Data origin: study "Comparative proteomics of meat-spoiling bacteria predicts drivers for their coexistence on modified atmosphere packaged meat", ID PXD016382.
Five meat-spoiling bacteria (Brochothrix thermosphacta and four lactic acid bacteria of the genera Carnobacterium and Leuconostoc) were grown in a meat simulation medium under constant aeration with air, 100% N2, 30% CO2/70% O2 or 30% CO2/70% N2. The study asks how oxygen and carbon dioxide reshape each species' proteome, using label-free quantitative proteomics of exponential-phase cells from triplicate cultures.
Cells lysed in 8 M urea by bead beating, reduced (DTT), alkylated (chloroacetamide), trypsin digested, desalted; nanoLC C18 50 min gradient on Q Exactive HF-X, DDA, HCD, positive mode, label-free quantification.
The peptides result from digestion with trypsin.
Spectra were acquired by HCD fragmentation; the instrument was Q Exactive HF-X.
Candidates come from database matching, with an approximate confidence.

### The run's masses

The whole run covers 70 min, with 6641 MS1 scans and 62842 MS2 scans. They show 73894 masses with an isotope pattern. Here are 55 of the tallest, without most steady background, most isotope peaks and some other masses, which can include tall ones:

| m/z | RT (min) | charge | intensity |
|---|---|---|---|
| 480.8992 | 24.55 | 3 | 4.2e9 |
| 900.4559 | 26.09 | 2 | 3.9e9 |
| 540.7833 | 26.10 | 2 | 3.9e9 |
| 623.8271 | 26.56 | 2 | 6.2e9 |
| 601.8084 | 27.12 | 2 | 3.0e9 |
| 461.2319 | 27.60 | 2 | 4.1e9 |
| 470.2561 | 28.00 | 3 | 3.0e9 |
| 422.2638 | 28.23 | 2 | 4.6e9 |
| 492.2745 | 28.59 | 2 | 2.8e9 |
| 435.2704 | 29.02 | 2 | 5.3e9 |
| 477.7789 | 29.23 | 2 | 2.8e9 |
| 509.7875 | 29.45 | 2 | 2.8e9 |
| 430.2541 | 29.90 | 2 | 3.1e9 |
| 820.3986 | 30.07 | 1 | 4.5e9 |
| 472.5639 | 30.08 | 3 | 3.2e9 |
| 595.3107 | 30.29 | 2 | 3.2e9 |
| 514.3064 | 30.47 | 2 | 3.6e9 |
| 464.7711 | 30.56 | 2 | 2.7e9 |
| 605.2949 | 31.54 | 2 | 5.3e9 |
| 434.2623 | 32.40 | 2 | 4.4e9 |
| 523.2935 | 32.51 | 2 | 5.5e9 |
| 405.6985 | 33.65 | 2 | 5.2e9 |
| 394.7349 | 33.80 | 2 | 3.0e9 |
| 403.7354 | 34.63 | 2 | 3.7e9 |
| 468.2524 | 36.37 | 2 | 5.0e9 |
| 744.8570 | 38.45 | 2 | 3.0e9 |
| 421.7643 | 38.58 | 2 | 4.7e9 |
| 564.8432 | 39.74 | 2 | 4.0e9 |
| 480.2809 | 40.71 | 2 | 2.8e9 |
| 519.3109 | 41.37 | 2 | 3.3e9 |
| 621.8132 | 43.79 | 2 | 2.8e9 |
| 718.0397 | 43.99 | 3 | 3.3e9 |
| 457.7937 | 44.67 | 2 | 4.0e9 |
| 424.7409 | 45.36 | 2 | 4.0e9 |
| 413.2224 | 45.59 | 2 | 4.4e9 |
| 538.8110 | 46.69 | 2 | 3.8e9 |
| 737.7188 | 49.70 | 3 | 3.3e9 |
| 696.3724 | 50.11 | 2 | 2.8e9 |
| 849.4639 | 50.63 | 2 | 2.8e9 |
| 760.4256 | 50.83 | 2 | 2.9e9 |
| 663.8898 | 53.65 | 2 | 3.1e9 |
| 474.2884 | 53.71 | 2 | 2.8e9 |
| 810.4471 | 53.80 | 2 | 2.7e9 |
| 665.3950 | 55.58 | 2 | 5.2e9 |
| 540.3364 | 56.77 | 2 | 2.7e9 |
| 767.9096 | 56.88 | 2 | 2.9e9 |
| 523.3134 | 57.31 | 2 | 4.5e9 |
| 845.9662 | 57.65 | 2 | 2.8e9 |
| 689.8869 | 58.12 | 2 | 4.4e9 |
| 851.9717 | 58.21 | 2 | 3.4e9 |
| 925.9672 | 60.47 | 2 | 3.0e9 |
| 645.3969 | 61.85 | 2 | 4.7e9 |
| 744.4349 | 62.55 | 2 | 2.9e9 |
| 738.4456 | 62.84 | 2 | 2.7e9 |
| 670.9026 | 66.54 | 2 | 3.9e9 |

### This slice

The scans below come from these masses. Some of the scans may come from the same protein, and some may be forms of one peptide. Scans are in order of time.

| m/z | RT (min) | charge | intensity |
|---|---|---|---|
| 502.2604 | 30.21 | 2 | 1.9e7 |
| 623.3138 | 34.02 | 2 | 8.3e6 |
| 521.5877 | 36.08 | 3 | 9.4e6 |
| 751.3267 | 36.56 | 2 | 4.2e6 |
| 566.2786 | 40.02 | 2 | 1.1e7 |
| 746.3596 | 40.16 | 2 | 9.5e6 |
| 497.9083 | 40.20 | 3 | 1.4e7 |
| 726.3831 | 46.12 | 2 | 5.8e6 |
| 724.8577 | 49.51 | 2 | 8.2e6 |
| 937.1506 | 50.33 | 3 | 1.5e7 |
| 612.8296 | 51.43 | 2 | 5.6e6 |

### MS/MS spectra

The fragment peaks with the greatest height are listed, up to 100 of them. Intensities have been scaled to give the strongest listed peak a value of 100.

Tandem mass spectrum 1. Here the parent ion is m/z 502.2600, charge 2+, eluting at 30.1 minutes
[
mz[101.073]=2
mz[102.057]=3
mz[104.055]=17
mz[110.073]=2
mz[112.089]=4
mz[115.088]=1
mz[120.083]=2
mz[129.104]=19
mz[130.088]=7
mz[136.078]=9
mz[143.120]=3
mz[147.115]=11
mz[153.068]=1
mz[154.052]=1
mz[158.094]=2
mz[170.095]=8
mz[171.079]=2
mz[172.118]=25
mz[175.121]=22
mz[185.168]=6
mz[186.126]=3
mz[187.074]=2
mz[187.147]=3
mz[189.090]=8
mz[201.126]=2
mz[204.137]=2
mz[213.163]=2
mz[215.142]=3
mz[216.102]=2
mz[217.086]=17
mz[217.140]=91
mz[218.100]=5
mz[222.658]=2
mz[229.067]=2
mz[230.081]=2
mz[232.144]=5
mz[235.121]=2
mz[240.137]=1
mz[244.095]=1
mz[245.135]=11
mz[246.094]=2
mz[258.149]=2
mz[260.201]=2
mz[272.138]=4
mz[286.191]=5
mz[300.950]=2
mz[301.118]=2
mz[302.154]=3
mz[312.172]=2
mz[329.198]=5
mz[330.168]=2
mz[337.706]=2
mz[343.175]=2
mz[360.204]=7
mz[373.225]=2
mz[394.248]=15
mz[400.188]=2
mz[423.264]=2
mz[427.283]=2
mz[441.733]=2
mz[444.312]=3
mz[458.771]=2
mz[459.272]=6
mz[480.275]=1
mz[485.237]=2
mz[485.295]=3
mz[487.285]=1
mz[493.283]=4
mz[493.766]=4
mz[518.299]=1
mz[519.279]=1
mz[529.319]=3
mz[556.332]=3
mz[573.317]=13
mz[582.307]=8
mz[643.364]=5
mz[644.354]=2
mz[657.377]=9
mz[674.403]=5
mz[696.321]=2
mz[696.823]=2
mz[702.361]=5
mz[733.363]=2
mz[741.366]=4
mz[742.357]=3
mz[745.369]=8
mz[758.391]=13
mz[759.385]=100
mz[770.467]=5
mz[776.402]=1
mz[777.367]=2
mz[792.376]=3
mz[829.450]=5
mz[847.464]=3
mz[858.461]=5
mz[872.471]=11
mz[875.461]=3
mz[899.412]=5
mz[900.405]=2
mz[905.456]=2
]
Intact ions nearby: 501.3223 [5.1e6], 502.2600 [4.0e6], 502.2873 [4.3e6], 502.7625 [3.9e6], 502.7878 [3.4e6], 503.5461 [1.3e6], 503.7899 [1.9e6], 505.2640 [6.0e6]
Assignments: imm. Q at 101.07; imm. E at 102.06; imm. M at 104.06; imm. R-NH3 at 112.09; y1-NH3 at 158.09; y1 at 175.12; internal GE at 187.07; internal EN-CO at 216.10; a2 at 217.14; y2 at 232.14; internal EN at 244.10; b2 at 245.14; internal GEN at 301.12; b3 at 302.15; y3-NH3 at 343.18; y3 at 360.20; internal GENV at 400.19; y4 at 459.27; y5 at 573.32; y6 at 702.36; y7-H2O at 741.37; y7-NH3 at 742.36; y7 at 759.39; y8 at 872.47
Candidate: MIGENVQGR
Estimated probability: 99%
Not ruled out: nothing close
From: MurR/RpiR family transcriptional regulator (RAK27_02160, A0AAW9K2C0)
Likely also present: NMDNSIGPR [z=2] - b2 at 246.09; y3 at 329.20; y5 at 529.32; y6 at 643.36; y7 at 758.39

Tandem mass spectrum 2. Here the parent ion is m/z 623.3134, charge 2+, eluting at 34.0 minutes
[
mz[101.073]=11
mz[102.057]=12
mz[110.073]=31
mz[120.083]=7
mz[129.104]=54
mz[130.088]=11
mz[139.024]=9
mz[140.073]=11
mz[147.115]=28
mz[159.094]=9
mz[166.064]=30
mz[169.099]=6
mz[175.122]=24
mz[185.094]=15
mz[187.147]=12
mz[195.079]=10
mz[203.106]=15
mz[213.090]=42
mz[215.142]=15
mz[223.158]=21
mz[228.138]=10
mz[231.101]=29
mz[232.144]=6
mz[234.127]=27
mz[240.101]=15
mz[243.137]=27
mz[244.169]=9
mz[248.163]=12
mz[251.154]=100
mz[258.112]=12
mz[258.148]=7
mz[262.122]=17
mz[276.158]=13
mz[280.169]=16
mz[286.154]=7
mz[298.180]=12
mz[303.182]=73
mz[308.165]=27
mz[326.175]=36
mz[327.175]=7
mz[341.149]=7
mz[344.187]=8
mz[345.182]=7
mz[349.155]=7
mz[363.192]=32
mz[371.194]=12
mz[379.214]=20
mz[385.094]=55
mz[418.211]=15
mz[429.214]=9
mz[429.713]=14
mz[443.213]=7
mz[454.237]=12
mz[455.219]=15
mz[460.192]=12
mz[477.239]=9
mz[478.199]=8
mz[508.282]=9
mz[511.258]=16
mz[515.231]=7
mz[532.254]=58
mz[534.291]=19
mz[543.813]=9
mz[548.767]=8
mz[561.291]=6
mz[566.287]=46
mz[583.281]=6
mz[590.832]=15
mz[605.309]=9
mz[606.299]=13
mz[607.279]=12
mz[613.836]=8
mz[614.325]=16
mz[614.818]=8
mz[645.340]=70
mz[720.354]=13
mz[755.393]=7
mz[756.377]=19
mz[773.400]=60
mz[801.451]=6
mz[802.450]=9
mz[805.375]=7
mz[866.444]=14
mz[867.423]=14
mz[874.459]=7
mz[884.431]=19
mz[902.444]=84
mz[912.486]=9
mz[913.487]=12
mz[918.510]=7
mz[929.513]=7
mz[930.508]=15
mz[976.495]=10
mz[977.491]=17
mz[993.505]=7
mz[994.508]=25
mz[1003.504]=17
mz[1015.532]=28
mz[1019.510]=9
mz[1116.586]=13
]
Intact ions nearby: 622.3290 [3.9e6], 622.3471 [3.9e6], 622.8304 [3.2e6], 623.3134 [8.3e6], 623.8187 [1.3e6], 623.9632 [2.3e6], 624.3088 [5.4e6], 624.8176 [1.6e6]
Assignments: imm. Q at 101.07; a1 at 102.06; y1 at 175.12; a2 at 203.11; b2-H2O at 213.09; b2 at 231.10; y2-NH3 at 286.15; y2 at 303.18; b3-H2O at 326.18; b3 at 344.19; y3 at 418.21; y7-NH3²⁺ at 443.21; b4-H2O at 455.22; y4-NH3 at 515.23; y4 at 532.25; b5-H2O at 583.28; y5 at 645.34; y6-H2O at 755.39; y6-NH3 at 756.38; y6 at 773.40; y7-H2O at 884.43; y7 at 902.44; y8 at 1015.53; y9 at 1116.59
Candidate: ETIEQLNDQR
Estimated probability: 99%
Not ruled out: nothing close
From: MurR/RpiR family transcriptional regulator (RAK27_02160, A0AAW9K2C0)

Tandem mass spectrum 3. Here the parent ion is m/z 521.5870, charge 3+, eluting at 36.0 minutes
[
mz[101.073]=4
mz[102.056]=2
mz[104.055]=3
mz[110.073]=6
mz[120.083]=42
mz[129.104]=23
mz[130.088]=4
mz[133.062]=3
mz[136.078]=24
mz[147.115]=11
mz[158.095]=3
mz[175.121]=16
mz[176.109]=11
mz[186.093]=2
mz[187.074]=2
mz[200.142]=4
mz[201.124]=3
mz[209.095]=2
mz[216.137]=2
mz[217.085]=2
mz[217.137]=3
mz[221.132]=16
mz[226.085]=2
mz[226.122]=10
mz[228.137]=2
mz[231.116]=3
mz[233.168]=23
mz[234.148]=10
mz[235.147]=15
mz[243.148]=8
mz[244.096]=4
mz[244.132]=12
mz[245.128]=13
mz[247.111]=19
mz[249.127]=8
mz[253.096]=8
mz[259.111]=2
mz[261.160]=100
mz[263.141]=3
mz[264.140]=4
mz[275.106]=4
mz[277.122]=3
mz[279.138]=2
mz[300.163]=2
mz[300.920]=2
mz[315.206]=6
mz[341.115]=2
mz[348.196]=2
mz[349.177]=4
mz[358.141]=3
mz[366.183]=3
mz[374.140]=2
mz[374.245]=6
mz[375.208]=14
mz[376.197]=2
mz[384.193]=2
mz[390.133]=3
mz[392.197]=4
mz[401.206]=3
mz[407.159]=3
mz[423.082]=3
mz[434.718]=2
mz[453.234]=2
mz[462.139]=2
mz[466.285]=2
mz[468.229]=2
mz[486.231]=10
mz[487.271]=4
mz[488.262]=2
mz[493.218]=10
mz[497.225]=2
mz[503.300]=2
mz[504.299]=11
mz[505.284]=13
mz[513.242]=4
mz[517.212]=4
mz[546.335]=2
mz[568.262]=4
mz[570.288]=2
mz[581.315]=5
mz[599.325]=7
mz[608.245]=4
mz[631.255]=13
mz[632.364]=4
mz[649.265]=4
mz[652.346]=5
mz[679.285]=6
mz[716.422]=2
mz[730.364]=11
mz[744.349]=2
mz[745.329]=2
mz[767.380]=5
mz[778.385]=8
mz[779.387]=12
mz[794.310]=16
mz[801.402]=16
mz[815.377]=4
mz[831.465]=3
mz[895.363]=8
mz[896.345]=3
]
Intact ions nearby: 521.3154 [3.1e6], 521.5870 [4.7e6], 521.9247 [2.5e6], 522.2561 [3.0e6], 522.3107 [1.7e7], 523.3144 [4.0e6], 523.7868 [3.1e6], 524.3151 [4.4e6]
Assignments: a1 at 101.07; imm. M at 104.06; imm. H at 110.07; y1-H2O at 129.10; y1-NH3 at 130.09; imm. Y at 136.08; y1 at 147.12; y2-H2O at 216.14; y2 at 234.15; a2 at 264.14; b2-NH3 at 275.11; y5²⁺ at 300.16; y3 at 349.18; internal DQN at 358.14; internal IHD at 366.18; b3-NH3 at 390.13; y7-H2O²⁺ at 392.20; y7²⁺ at 401.21; b3 at 407.16; internal AMIH at 453.23; y4-H2O at 468.23; y4 at 486.23; internal MIHD at 497.23; b4-H2O at 517.21; y10-NH3²⁺ at 570.29; y5-H2O at 581.32; y5 at 599.33; b5-H2O at 631.26; b5 at 649.27; y6 at 730.36; b6-H2O at 744.35; b6-NH3 at 745.33; y7 at 801.40; b7-H2O at 815.38
Candidate: QYDQNIAMIHDSK
Estimated probability: 99%
Not ruled out: nothing close
From: MurR/RpiR family transcriptional regulator (RAK27_02160, A0AAW9K2C0)

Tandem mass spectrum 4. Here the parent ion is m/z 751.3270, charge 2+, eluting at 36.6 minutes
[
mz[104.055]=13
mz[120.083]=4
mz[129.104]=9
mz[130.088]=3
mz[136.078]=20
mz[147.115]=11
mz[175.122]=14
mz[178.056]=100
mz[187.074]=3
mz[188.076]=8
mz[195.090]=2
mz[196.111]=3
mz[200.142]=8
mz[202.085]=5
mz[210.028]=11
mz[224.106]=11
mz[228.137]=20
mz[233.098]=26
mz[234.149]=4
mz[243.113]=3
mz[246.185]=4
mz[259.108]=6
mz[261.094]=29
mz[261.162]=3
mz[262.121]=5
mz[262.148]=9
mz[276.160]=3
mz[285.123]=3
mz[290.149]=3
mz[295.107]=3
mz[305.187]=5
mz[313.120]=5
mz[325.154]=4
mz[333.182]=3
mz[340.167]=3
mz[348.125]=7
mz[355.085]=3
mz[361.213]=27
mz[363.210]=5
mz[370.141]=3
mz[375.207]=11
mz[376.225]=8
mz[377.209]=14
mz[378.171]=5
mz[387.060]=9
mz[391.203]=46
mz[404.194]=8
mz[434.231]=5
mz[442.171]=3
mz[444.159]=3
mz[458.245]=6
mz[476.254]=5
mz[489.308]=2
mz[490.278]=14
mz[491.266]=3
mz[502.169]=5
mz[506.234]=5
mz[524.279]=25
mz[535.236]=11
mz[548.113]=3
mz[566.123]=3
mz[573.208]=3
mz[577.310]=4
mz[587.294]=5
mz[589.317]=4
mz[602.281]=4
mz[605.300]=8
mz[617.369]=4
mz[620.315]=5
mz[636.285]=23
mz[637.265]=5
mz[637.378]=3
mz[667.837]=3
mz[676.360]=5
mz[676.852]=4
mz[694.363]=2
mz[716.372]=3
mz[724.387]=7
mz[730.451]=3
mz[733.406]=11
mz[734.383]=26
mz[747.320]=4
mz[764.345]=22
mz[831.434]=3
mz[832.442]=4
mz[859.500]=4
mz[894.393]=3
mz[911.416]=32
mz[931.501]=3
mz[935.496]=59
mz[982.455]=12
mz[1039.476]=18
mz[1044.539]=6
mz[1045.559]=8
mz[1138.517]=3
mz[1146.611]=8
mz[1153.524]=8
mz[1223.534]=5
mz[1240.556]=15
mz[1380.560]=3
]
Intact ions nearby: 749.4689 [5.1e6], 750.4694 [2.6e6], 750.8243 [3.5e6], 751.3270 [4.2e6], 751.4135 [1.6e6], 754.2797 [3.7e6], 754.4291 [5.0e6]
Assignments: imm. M at 104.06; imm. F at 120.08; y1 at 175.12; a2 at 233.10; internal NGA at 243.11; internal SNG at 259.11; b2 at 261.09; y2 at 290.15; b3 at 348.13; y3 at 404.19; b4-H2O at 444.16; b5-NH3 at 502.17; y4 at 535.24; b6-NH3 at 573.21; y5 at 636.29; y6-NH3 at 747.32; y6 at 764.35; y7-NH3 at 894.39; y7 at 911.42; y8 at 982.46; y9 at 1039.48; y10 at 1153.52; y11-NH3 at 1223.53; y11 at 1240.56
Candidate: MESNGAFQTMNDR selected as M+1
Estimated probability: 99%
Not ruled out: nothing close
From: DUF3284 domain-containing protein (RAK27_08280, A0AAW9JQB2)

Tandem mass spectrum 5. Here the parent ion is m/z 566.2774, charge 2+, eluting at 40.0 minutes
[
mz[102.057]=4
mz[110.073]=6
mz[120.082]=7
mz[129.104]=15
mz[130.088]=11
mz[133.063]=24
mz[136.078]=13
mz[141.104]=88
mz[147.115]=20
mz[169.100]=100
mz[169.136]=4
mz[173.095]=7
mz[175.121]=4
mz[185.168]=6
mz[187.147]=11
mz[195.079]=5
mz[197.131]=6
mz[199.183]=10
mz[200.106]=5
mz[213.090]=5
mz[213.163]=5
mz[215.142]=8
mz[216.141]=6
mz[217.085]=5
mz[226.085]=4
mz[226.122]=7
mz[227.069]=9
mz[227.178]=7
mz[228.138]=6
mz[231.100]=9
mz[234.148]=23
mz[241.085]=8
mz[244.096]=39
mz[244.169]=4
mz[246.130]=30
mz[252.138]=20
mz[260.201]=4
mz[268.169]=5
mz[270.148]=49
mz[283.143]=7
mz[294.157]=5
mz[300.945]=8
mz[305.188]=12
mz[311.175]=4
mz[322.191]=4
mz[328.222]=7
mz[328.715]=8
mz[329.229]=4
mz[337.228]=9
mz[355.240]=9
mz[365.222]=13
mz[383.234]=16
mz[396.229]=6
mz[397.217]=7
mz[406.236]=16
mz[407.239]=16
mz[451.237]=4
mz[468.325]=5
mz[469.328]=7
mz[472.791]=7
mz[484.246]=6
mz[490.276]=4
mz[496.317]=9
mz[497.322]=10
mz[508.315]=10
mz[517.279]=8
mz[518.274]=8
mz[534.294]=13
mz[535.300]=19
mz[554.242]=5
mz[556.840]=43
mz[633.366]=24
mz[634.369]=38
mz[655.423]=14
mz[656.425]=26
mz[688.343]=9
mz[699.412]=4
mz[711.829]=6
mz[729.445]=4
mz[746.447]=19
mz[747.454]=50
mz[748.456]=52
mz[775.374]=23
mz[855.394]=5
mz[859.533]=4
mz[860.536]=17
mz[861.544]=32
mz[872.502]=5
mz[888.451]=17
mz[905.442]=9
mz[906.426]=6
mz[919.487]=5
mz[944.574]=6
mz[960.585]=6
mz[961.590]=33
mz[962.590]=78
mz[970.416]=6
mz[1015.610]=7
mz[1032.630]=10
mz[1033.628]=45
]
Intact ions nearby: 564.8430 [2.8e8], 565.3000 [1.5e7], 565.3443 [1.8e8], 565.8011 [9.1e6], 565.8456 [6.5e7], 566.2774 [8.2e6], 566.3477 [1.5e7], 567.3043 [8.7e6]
Assignments: imm. F at 120.08; y1-H2O at 129.10; y1-NH3 at 130.09; imm. Y at 136.08; y1 at 147.12; b2-H2O at 226.09; b2-NH3 at 227.07; y2 at 234.15; b2 at 244.10; y3 at 397.22; y4 at 484.25; y6 at 688.34; y7 at 775.37; y8 at 888.45
Candidate: DQLSGFSYSK
Estimated probability: 90%
Not ruled out: nothing close
From: DUF3284 domain-containing protein (RAK27_08280, A0AAW9JQB2)

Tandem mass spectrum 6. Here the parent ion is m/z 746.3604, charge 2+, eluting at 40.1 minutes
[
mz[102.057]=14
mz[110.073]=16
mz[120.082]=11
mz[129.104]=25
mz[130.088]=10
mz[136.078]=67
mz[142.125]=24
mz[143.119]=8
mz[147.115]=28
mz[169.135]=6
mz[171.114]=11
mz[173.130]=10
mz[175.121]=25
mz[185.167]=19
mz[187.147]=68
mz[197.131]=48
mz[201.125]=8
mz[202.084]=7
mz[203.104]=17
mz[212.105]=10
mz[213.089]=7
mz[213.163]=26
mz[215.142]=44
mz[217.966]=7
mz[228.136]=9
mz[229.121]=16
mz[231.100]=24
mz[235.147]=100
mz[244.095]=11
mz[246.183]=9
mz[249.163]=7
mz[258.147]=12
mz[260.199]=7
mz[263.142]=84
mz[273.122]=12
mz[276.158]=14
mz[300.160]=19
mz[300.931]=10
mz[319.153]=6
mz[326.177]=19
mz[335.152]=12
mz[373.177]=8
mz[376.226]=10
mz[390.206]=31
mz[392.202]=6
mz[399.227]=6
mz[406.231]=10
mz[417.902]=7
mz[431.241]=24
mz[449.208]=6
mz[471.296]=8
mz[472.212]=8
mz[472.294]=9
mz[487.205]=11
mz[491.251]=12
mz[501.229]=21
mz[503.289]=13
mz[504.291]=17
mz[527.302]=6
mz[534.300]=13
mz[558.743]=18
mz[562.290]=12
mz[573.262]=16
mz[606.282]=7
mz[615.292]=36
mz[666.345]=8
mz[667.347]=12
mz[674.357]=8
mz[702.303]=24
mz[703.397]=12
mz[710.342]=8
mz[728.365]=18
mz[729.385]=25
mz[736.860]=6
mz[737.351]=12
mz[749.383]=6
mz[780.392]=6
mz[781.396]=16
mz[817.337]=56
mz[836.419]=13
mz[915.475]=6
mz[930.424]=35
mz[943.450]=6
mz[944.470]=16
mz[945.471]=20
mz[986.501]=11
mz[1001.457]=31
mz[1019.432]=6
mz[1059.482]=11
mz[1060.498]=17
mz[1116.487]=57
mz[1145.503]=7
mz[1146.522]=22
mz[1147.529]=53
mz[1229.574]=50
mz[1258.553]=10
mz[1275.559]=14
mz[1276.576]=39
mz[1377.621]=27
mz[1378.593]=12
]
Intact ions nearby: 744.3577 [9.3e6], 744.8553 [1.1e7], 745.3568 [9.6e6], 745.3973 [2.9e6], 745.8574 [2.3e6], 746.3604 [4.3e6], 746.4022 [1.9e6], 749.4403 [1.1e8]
Assignments: imm. E at 102.06; imm. H at 110.07; imm. Y at 136.08; y1 at 175.12; a2 at 235.15; b2 at 263.14; internal IDA at 300.16; y2 at 335.15; b3 at 376.23; internal VIDA at 399.23; y3 at 472.21; b4 at 491.25; y8²⁺ at 501.23; a5 at 534.30; y9²⁺ at 558.74; b5 at 562.29; y4 at 573.26; y10-H2O²⁺ at 606.28; y10²⁺ at 615.29; y5 at 702.30; parent-H2O²⁺ at 737.35; y6 at 817.34; y7 at 930.42; y8 at 1001.46; y9 at 1116.49; y10 at 1229.57
Candidate: YVIDAIDETHC(+57.02)R
Estimated probability: 99%
Not ruled out: nothing close
From: DUF3284 domain-containing protein (RAK27_08280, A0AAW9JQB2)

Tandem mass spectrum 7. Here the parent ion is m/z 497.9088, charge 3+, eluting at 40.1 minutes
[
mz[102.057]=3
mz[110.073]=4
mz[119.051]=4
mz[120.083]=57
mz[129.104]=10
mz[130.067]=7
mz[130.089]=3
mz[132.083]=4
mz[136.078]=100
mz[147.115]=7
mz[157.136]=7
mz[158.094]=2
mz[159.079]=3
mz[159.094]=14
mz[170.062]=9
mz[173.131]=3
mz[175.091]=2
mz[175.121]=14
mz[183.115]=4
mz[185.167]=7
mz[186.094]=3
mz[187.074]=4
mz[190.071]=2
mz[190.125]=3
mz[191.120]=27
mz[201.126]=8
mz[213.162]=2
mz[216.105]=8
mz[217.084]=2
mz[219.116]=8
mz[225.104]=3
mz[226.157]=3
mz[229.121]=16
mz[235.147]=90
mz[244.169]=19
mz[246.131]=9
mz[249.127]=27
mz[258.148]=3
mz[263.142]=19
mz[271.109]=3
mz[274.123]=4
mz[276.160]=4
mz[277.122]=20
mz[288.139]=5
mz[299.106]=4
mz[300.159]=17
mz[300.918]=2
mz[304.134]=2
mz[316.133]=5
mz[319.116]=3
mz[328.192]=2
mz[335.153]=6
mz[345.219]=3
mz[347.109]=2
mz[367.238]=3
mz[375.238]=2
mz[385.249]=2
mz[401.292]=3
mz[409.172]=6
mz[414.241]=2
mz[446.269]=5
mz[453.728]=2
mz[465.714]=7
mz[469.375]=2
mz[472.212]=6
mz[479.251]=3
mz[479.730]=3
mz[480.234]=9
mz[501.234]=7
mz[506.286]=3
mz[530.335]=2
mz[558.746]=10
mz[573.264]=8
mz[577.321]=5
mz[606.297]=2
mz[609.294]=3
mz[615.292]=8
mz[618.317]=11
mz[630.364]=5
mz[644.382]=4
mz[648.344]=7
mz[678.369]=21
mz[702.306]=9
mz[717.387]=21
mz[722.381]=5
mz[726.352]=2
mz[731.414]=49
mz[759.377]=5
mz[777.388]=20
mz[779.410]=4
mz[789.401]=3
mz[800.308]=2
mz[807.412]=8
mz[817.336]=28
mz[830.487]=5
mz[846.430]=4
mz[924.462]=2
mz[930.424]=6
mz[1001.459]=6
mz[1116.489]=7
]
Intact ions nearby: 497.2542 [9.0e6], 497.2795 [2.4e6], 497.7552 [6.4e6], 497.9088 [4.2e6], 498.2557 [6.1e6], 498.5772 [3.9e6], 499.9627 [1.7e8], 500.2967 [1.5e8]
The same neutral mass as scan 6, in a different charge state and at about the same time. Shared peaks include that scan's y5, y6, y7, y8, y8²⁺, y9, y9²⁺ and y10²⁺.
Assignments: imm. E at 102.06; imm. H at 110.07; imm. Y at 136.08; y1-NH3 at 158.09; y1 at 175.12; a2 at 235.15; b2 at 263.14; internal IDA at 300.16; internal VID at 328.19; y2 at 335.15; y6²⁺ at 409.17; y7²⁺ at 465.71; y3 at 472.21; y8²⁺ at 501.23; y9²⁺ at 558.75; y4 at 573.26; y10²⁺ at 615.29; y5 at 702.31; y6-NH3 at 800.31; y6 at 817.34; y7 at 930.42; y8 at 1001.46; y9 at 1116.49
Candidate: YVIDAIDETHC(+57.02)R
Estimated probability: 99%
Not ruled out: nothing close
From: DUF3284 domain-containing protein (RAK27_08280, A0AAW9JQB2)
Likely also present: FEVGDGIEK [z=2] - y1 at 147.12; y2 at 276.16; b2 at 277.12; y4 at 446.27; y6 at 618.32; y7 at 717.39; y8 at 846.43

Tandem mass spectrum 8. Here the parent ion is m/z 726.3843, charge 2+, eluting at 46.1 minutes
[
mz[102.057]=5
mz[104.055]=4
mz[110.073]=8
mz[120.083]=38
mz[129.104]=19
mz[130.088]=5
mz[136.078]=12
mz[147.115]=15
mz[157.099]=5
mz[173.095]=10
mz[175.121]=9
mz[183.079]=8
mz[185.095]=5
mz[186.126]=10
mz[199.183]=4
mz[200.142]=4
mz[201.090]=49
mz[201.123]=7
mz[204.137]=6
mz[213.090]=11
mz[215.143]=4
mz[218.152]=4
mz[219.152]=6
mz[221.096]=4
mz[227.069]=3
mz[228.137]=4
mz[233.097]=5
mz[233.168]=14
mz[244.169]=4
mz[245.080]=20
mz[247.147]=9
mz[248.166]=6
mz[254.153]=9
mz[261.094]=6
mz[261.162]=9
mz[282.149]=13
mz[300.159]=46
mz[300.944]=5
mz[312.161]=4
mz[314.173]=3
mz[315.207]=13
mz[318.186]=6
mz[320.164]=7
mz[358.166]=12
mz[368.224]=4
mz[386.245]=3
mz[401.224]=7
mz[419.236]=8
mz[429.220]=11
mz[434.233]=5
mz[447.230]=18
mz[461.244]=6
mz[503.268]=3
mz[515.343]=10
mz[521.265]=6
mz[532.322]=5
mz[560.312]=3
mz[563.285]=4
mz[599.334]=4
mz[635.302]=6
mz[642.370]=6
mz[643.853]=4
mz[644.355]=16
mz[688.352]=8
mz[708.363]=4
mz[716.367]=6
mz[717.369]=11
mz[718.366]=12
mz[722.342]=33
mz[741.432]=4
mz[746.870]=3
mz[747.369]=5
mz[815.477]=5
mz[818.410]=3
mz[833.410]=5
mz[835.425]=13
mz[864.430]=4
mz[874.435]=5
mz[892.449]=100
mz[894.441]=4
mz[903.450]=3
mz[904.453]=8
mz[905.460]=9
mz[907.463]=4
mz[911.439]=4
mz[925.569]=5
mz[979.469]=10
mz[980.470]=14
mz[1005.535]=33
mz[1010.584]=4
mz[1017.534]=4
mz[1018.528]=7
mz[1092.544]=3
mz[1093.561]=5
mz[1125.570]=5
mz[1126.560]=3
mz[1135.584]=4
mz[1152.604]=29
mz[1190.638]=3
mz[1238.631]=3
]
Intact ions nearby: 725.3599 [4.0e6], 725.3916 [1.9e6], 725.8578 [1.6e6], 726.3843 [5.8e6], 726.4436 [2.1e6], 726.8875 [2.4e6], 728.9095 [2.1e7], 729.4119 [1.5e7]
Assignments: a1 at 102.06; imm. F at 120.08; y1-H2O at 129.10; y1-NH3 at 130.09; y1 at 147.12; a2 at 173.10; b2-H2O at 183.08; b2 at 201.09; internal VF-CO at 219.15; internal FI-CO at 233.17; internal VF at 247.15; y2 at 248.17; internal FI at 261.16; b3-H2O at 282.15; b3 at 300.16; internal AVF at 318.19; a4 at 419.24; b4-H2O at 429.22; y4 at 434.23; b4 at 447.23; y10²⁺ at 503.27; y5 at 521.27; a5 at 532.32; b5 at 560.31; y6 at 635.30; y7 at 722.34; y8 at 835.43; y9-H2O at 874.44; y9 at 892.45; y10 at 1005.54; b10 at 1018.53; y11-NH3 at 1135.58; y11 at 1152.60
Candidate: EAVFIGISNSGETK
Estimated probability: 99%
Not ruled out: nothing close
From: MurR/RpiR family transcriptional regulator (RAK27_02160, A0AAW9K2C0)

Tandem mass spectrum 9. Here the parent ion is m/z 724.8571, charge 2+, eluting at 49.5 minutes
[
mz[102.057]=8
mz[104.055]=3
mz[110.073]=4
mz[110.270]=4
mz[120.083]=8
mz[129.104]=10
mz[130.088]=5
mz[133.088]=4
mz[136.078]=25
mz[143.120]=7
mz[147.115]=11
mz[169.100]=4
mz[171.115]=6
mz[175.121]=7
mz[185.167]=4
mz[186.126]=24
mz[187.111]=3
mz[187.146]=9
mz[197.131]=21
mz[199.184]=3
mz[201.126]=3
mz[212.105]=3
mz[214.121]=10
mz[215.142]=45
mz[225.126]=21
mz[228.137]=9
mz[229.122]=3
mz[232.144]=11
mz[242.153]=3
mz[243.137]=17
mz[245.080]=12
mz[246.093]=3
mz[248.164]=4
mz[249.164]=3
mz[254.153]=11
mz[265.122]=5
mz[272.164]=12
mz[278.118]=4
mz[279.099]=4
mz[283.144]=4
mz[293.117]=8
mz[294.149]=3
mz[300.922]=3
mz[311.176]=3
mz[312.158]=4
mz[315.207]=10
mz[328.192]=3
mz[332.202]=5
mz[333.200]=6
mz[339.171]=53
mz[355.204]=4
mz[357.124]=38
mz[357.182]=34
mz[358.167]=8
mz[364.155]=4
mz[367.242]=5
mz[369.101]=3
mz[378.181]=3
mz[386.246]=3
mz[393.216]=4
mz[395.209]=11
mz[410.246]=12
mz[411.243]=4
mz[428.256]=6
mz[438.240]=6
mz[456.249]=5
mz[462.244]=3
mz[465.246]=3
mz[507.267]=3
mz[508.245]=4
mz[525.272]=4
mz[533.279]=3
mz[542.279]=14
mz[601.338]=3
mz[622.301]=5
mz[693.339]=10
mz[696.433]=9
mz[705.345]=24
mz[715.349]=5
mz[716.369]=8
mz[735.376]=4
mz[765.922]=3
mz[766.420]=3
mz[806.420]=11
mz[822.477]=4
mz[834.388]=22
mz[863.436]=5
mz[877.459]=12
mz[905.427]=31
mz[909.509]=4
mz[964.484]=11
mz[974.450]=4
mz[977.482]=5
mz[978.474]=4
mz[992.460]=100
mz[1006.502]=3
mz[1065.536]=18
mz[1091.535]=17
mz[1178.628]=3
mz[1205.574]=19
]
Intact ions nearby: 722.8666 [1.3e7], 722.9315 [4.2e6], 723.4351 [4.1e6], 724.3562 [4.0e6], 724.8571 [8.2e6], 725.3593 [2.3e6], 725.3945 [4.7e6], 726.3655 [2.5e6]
Assignments: a1 at 102.06; imm. F at 120.08; imm. Y at 136.08; internal VS-H2O at 169.10; y1 at 175.12; internal NV-CO at 186.13; internal VS at 187.11; internal NV at 214.12; a2 at 215.14; b2-H2O at 225.13; internal LN at 228.14; y2 at 232.14; b2 at 243.14; internal EY-CO at 265.12; internal EY at 293.12; b3-H2O at 339.17; b3 at 357.18; internal AEY at 364.16; y3-NH3 at 378.18; y3 at 395.21; a4 at 428.26; b4-H2O at 438.24; b4 at 456.25; b5-H2O at 525.27; y4 at 542.28; y5 at 705.35; parent-H2O²⁺ at 715.35; y6 at 834.39; y7 at 905.43; y8-H2O at 974.45; y8 at 992.46; y9 at 1091.54; y10 at 1205.57
Candidate: ELNVSAEYFYGR selected as M+1
Estimated probability: 99%
Not ruled out: nothing close
From: DUF3284 domain-containing protein (RAK27_08280, A0AAW9JQB2)

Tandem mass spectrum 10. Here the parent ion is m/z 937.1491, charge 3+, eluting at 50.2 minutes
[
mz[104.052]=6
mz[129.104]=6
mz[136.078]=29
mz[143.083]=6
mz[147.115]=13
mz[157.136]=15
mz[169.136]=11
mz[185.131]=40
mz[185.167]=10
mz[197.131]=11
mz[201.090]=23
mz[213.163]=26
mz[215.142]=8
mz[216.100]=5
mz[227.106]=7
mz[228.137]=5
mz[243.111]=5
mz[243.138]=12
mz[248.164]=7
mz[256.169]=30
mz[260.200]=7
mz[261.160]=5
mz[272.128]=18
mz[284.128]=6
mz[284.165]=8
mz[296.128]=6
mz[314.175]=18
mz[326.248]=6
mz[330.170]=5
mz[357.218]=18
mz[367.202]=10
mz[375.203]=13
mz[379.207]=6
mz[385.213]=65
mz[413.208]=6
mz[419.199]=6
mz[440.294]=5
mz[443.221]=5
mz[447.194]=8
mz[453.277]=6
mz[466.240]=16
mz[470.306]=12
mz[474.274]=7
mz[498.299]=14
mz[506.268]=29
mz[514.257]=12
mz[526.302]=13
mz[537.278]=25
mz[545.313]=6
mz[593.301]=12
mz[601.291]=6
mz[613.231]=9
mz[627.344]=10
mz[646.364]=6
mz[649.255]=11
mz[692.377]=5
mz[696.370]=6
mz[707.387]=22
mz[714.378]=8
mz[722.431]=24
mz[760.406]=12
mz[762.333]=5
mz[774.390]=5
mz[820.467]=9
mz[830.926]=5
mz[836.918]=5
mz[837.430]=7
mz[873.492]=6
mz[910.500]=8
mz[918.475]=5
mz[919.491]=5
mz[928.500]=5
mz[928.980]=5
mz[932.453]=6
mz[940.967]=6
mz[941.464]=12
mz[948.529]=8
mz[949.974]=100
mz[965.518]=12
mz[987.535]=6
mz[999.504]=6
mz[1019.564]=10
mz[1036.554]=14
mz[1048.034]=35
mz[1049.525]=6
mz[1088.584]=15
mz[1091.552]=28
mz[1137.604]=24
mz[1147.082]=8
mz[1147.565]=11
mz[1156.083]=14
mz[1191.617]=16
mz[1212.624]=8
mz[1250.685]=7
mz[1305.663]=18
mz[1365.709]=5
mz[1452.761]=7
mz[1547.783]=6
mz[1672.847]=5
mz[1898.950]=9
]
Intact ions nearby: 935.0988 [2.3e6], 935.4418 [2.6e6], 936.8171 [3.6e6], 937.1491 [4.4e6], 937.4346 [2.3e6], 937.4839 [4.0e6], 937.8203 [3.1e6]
Assignments: y1-H2O at 129.10; imm. Y at 136.08; internal AA at 143.08; y1 at 147.12; a2 at 157.14; internal PV-CO at 169.14; b2 at 185.13; internal PV at 197.13; internal AE at 201.09; internal IT at 215.14; internal PE at 227.11; internal EI at 243.14; b3 at 256.17; y2 at 260.20; internal AAE at 272.13; internal PEG at 284.13; internal SPV at 284.17; internal AEI at 314.18; internal IES at 330.17; a4 at 357.22; b4-H2O at 367.20; b4 at 385.21; internal ESPV at 413.21; internal AEIE at 443.22; internal PEGY at 447.19; a5 at 470.31; b5 at 498.30; y4 at 526.30; b6 at 627.34; internal PEGYSD at 649.26; b7-H2O at 696.37; b7 at 714.38; y6 at 722.43; y15²⁺ at 836.92; b9 at 910.50; y17-H2O²⁺ at 940.97; y17-NH3²⁺ at 941.46; y17²⁺ at 949.97; y8 at 965.52; y18²⁺ at 999.50; y9 at 1036.55; y19²⁺ at 1048.03; y20²⁺ at 1091.55; y10 at 1137.60; y21-NH3²⁺ at 1147.57; y21²⁺ at 1156.08; y22²⁺ at 1212.62; y11 at 1250.69; y12 at 1365.71; y13 at 1452.76; y15 at 1672.85; y17 at 1898.95
Candidate: LAAEIESPVPEGYSDITANEPVHEIK selected as M+1
Estimated probability: 99%
Not ruled out: nothing close
From: MurR/RpiR family transcriptional regulator (RAK27_02160, A0AAW9K2C0)

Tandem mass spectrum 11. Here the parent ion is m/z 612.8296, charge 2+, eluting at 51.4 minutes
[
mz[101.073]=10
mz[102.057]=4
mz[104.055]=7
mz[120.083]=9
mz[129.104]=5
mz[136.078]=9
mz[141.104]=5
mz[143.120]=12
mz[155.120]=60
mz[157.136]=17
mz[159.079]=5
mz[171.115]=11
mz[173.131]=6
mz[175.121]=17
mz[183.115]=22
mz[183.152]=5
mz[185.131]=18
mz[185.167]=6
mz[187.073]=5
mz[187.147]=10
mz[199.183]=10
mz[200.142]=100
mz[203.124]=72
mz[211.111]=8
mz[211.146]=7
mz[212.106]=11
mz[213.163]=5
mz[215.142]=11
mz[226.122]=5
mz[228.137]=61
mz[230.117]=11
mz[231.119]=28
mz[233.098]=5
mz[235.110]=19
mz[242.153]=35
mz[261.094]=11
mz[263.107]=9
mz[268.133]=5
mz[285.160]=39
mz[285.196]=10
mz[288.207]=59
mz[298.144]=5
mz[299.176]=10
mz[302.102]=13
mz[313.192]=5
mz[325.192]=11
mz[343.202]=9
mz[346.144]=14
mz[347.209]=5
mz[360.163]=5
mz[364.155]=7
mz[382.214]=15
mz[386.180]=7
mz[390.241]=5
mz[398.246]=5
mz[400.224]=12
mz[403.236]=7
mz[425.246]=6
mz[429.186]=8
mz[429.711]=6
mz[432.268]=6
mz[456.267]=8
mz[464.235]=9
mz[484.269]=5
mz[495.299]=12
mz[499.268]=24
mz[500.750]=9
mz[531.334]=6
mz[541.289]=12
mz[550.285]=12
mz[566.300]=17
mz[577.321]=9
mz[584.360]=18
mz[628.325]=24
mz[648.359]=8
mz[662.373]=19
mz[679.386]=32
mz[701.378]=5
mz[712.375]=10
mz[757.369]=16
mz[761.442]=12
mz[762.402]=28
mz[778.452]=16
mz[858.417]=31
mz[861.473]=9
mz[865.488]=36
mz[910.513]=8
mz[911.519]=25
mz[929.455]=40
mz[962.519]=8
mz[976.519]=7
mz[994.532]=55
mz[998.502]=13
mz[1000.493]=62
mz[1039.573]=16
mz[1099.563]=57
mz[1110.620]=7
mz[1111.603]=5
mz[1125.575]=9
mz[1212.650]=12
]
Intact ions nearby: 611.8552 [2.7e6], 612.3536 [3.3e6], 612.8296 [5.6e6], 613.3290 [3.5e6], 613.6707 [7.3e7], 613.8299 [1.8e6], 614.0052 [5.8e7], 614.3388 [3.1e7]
Assignments: imm. E at 102.06; imm. M at 104.06; imm. Y at 136.08; y1 at 175.12; a2 at 203.12; b2 at 231.12; y2 at 288.21; b3 at 360.16; y3 at 403.24; b4-H2O at 429.19; y4 at 566.30; y5 at 679.39; y6 at 778.45; y7 at 865.49; y8-H2O at 976.52; y8 at 994.53; y9 at 1125.58
Candidate: VMESVLYDIR
Estimated probability: 99%
Not ruled out: nothing close
From: DUF3284 domain-containing protein (RAK27_08280, A0AAW9JQB2)
Likely also present: NLGIQTIVAATESGHTAR [z=3] - b2 at 228.14; b3 at 285.16; y3 at 347.21; b4 at 398.25; y4 at 484.27; y5 at 541.29; y6 at 628.33; y7 at 757.37; y8 at 858.42; y9 at 929.46; y10 at 1000.49; y11 at 1099.56; y12 at 1212.65

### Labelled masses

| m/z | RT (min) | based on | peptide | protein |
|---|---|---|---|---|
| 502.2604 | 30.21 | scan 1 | MIGENVQGR | MurR/RpiR family transcriptional regulator (A0AAW9K2C0) |
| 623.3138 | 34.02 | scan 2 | ETIEQLNDQR | MurR/RpiR family transcriptional regulator (A0AAW9K2C0) |
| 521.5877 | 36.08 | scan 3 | QYDQNIAMIHDSK | MurR/RpiR family transcriptional regulator (A0AAW9K2C0) |
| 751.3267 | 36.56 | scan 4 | MESNGAFQTMNDR selected as M+1 | DUF3284 domain-containing protein (A0AAW9JQB2) |
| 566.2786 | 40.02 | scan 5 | DQLSGFSYSK | DUF3284 domain-containing protein (A0AAW9JQB2) |
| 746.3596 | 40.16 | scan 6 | YVIDAIDETHC(+57.02)R | DUF3284 domain-containing protein (A0AAW9JQB2) |
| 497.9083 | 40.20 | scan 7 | YVIDAIDETHC(+57.02)R | DUF3284 domain-containing protein (A0AAW9JQB2) |
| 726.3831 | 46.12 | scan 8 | EAVFIGISNSGETK | MurR/RpiR family transcriptional regulator (A0AAW9K2C0) |
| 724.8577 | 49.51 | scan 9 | ELNVSAEYFYGR selected as M+1 | DUF3284 domain-containing protein (A0AAW9JQB2) |
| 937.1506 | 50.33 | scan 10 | LAAEIESPVPEGYSDITANEPVHEIK selected as M+1 | MurR/RpiR family transcriptional regulator (A0AAW9K2C0) |
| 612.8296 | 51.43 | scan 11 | VMESVLYDIR | DUF3284 domain-containing protein (A0AAW9JQB2) |

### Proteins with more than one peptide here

- Scans 1, 2, 3, 8 and 10: 5 peptides of MurR/RpiR family transcriptional regulator (RAK27_02160, A0AAW9K2C0). These scans cover residues 1-9, 73-98, 111-120, 179-192 and 263-275 of its 283 residues.
- Scans 4, 5, 6, 7, 9 and 11: 5 peptides of DUF3284 domain-containing protein (RAK27_08280, A0AAW9JQB2). These scans cover residues 6-27, 37-46, 82-93 and 100-112 of its 136 residues.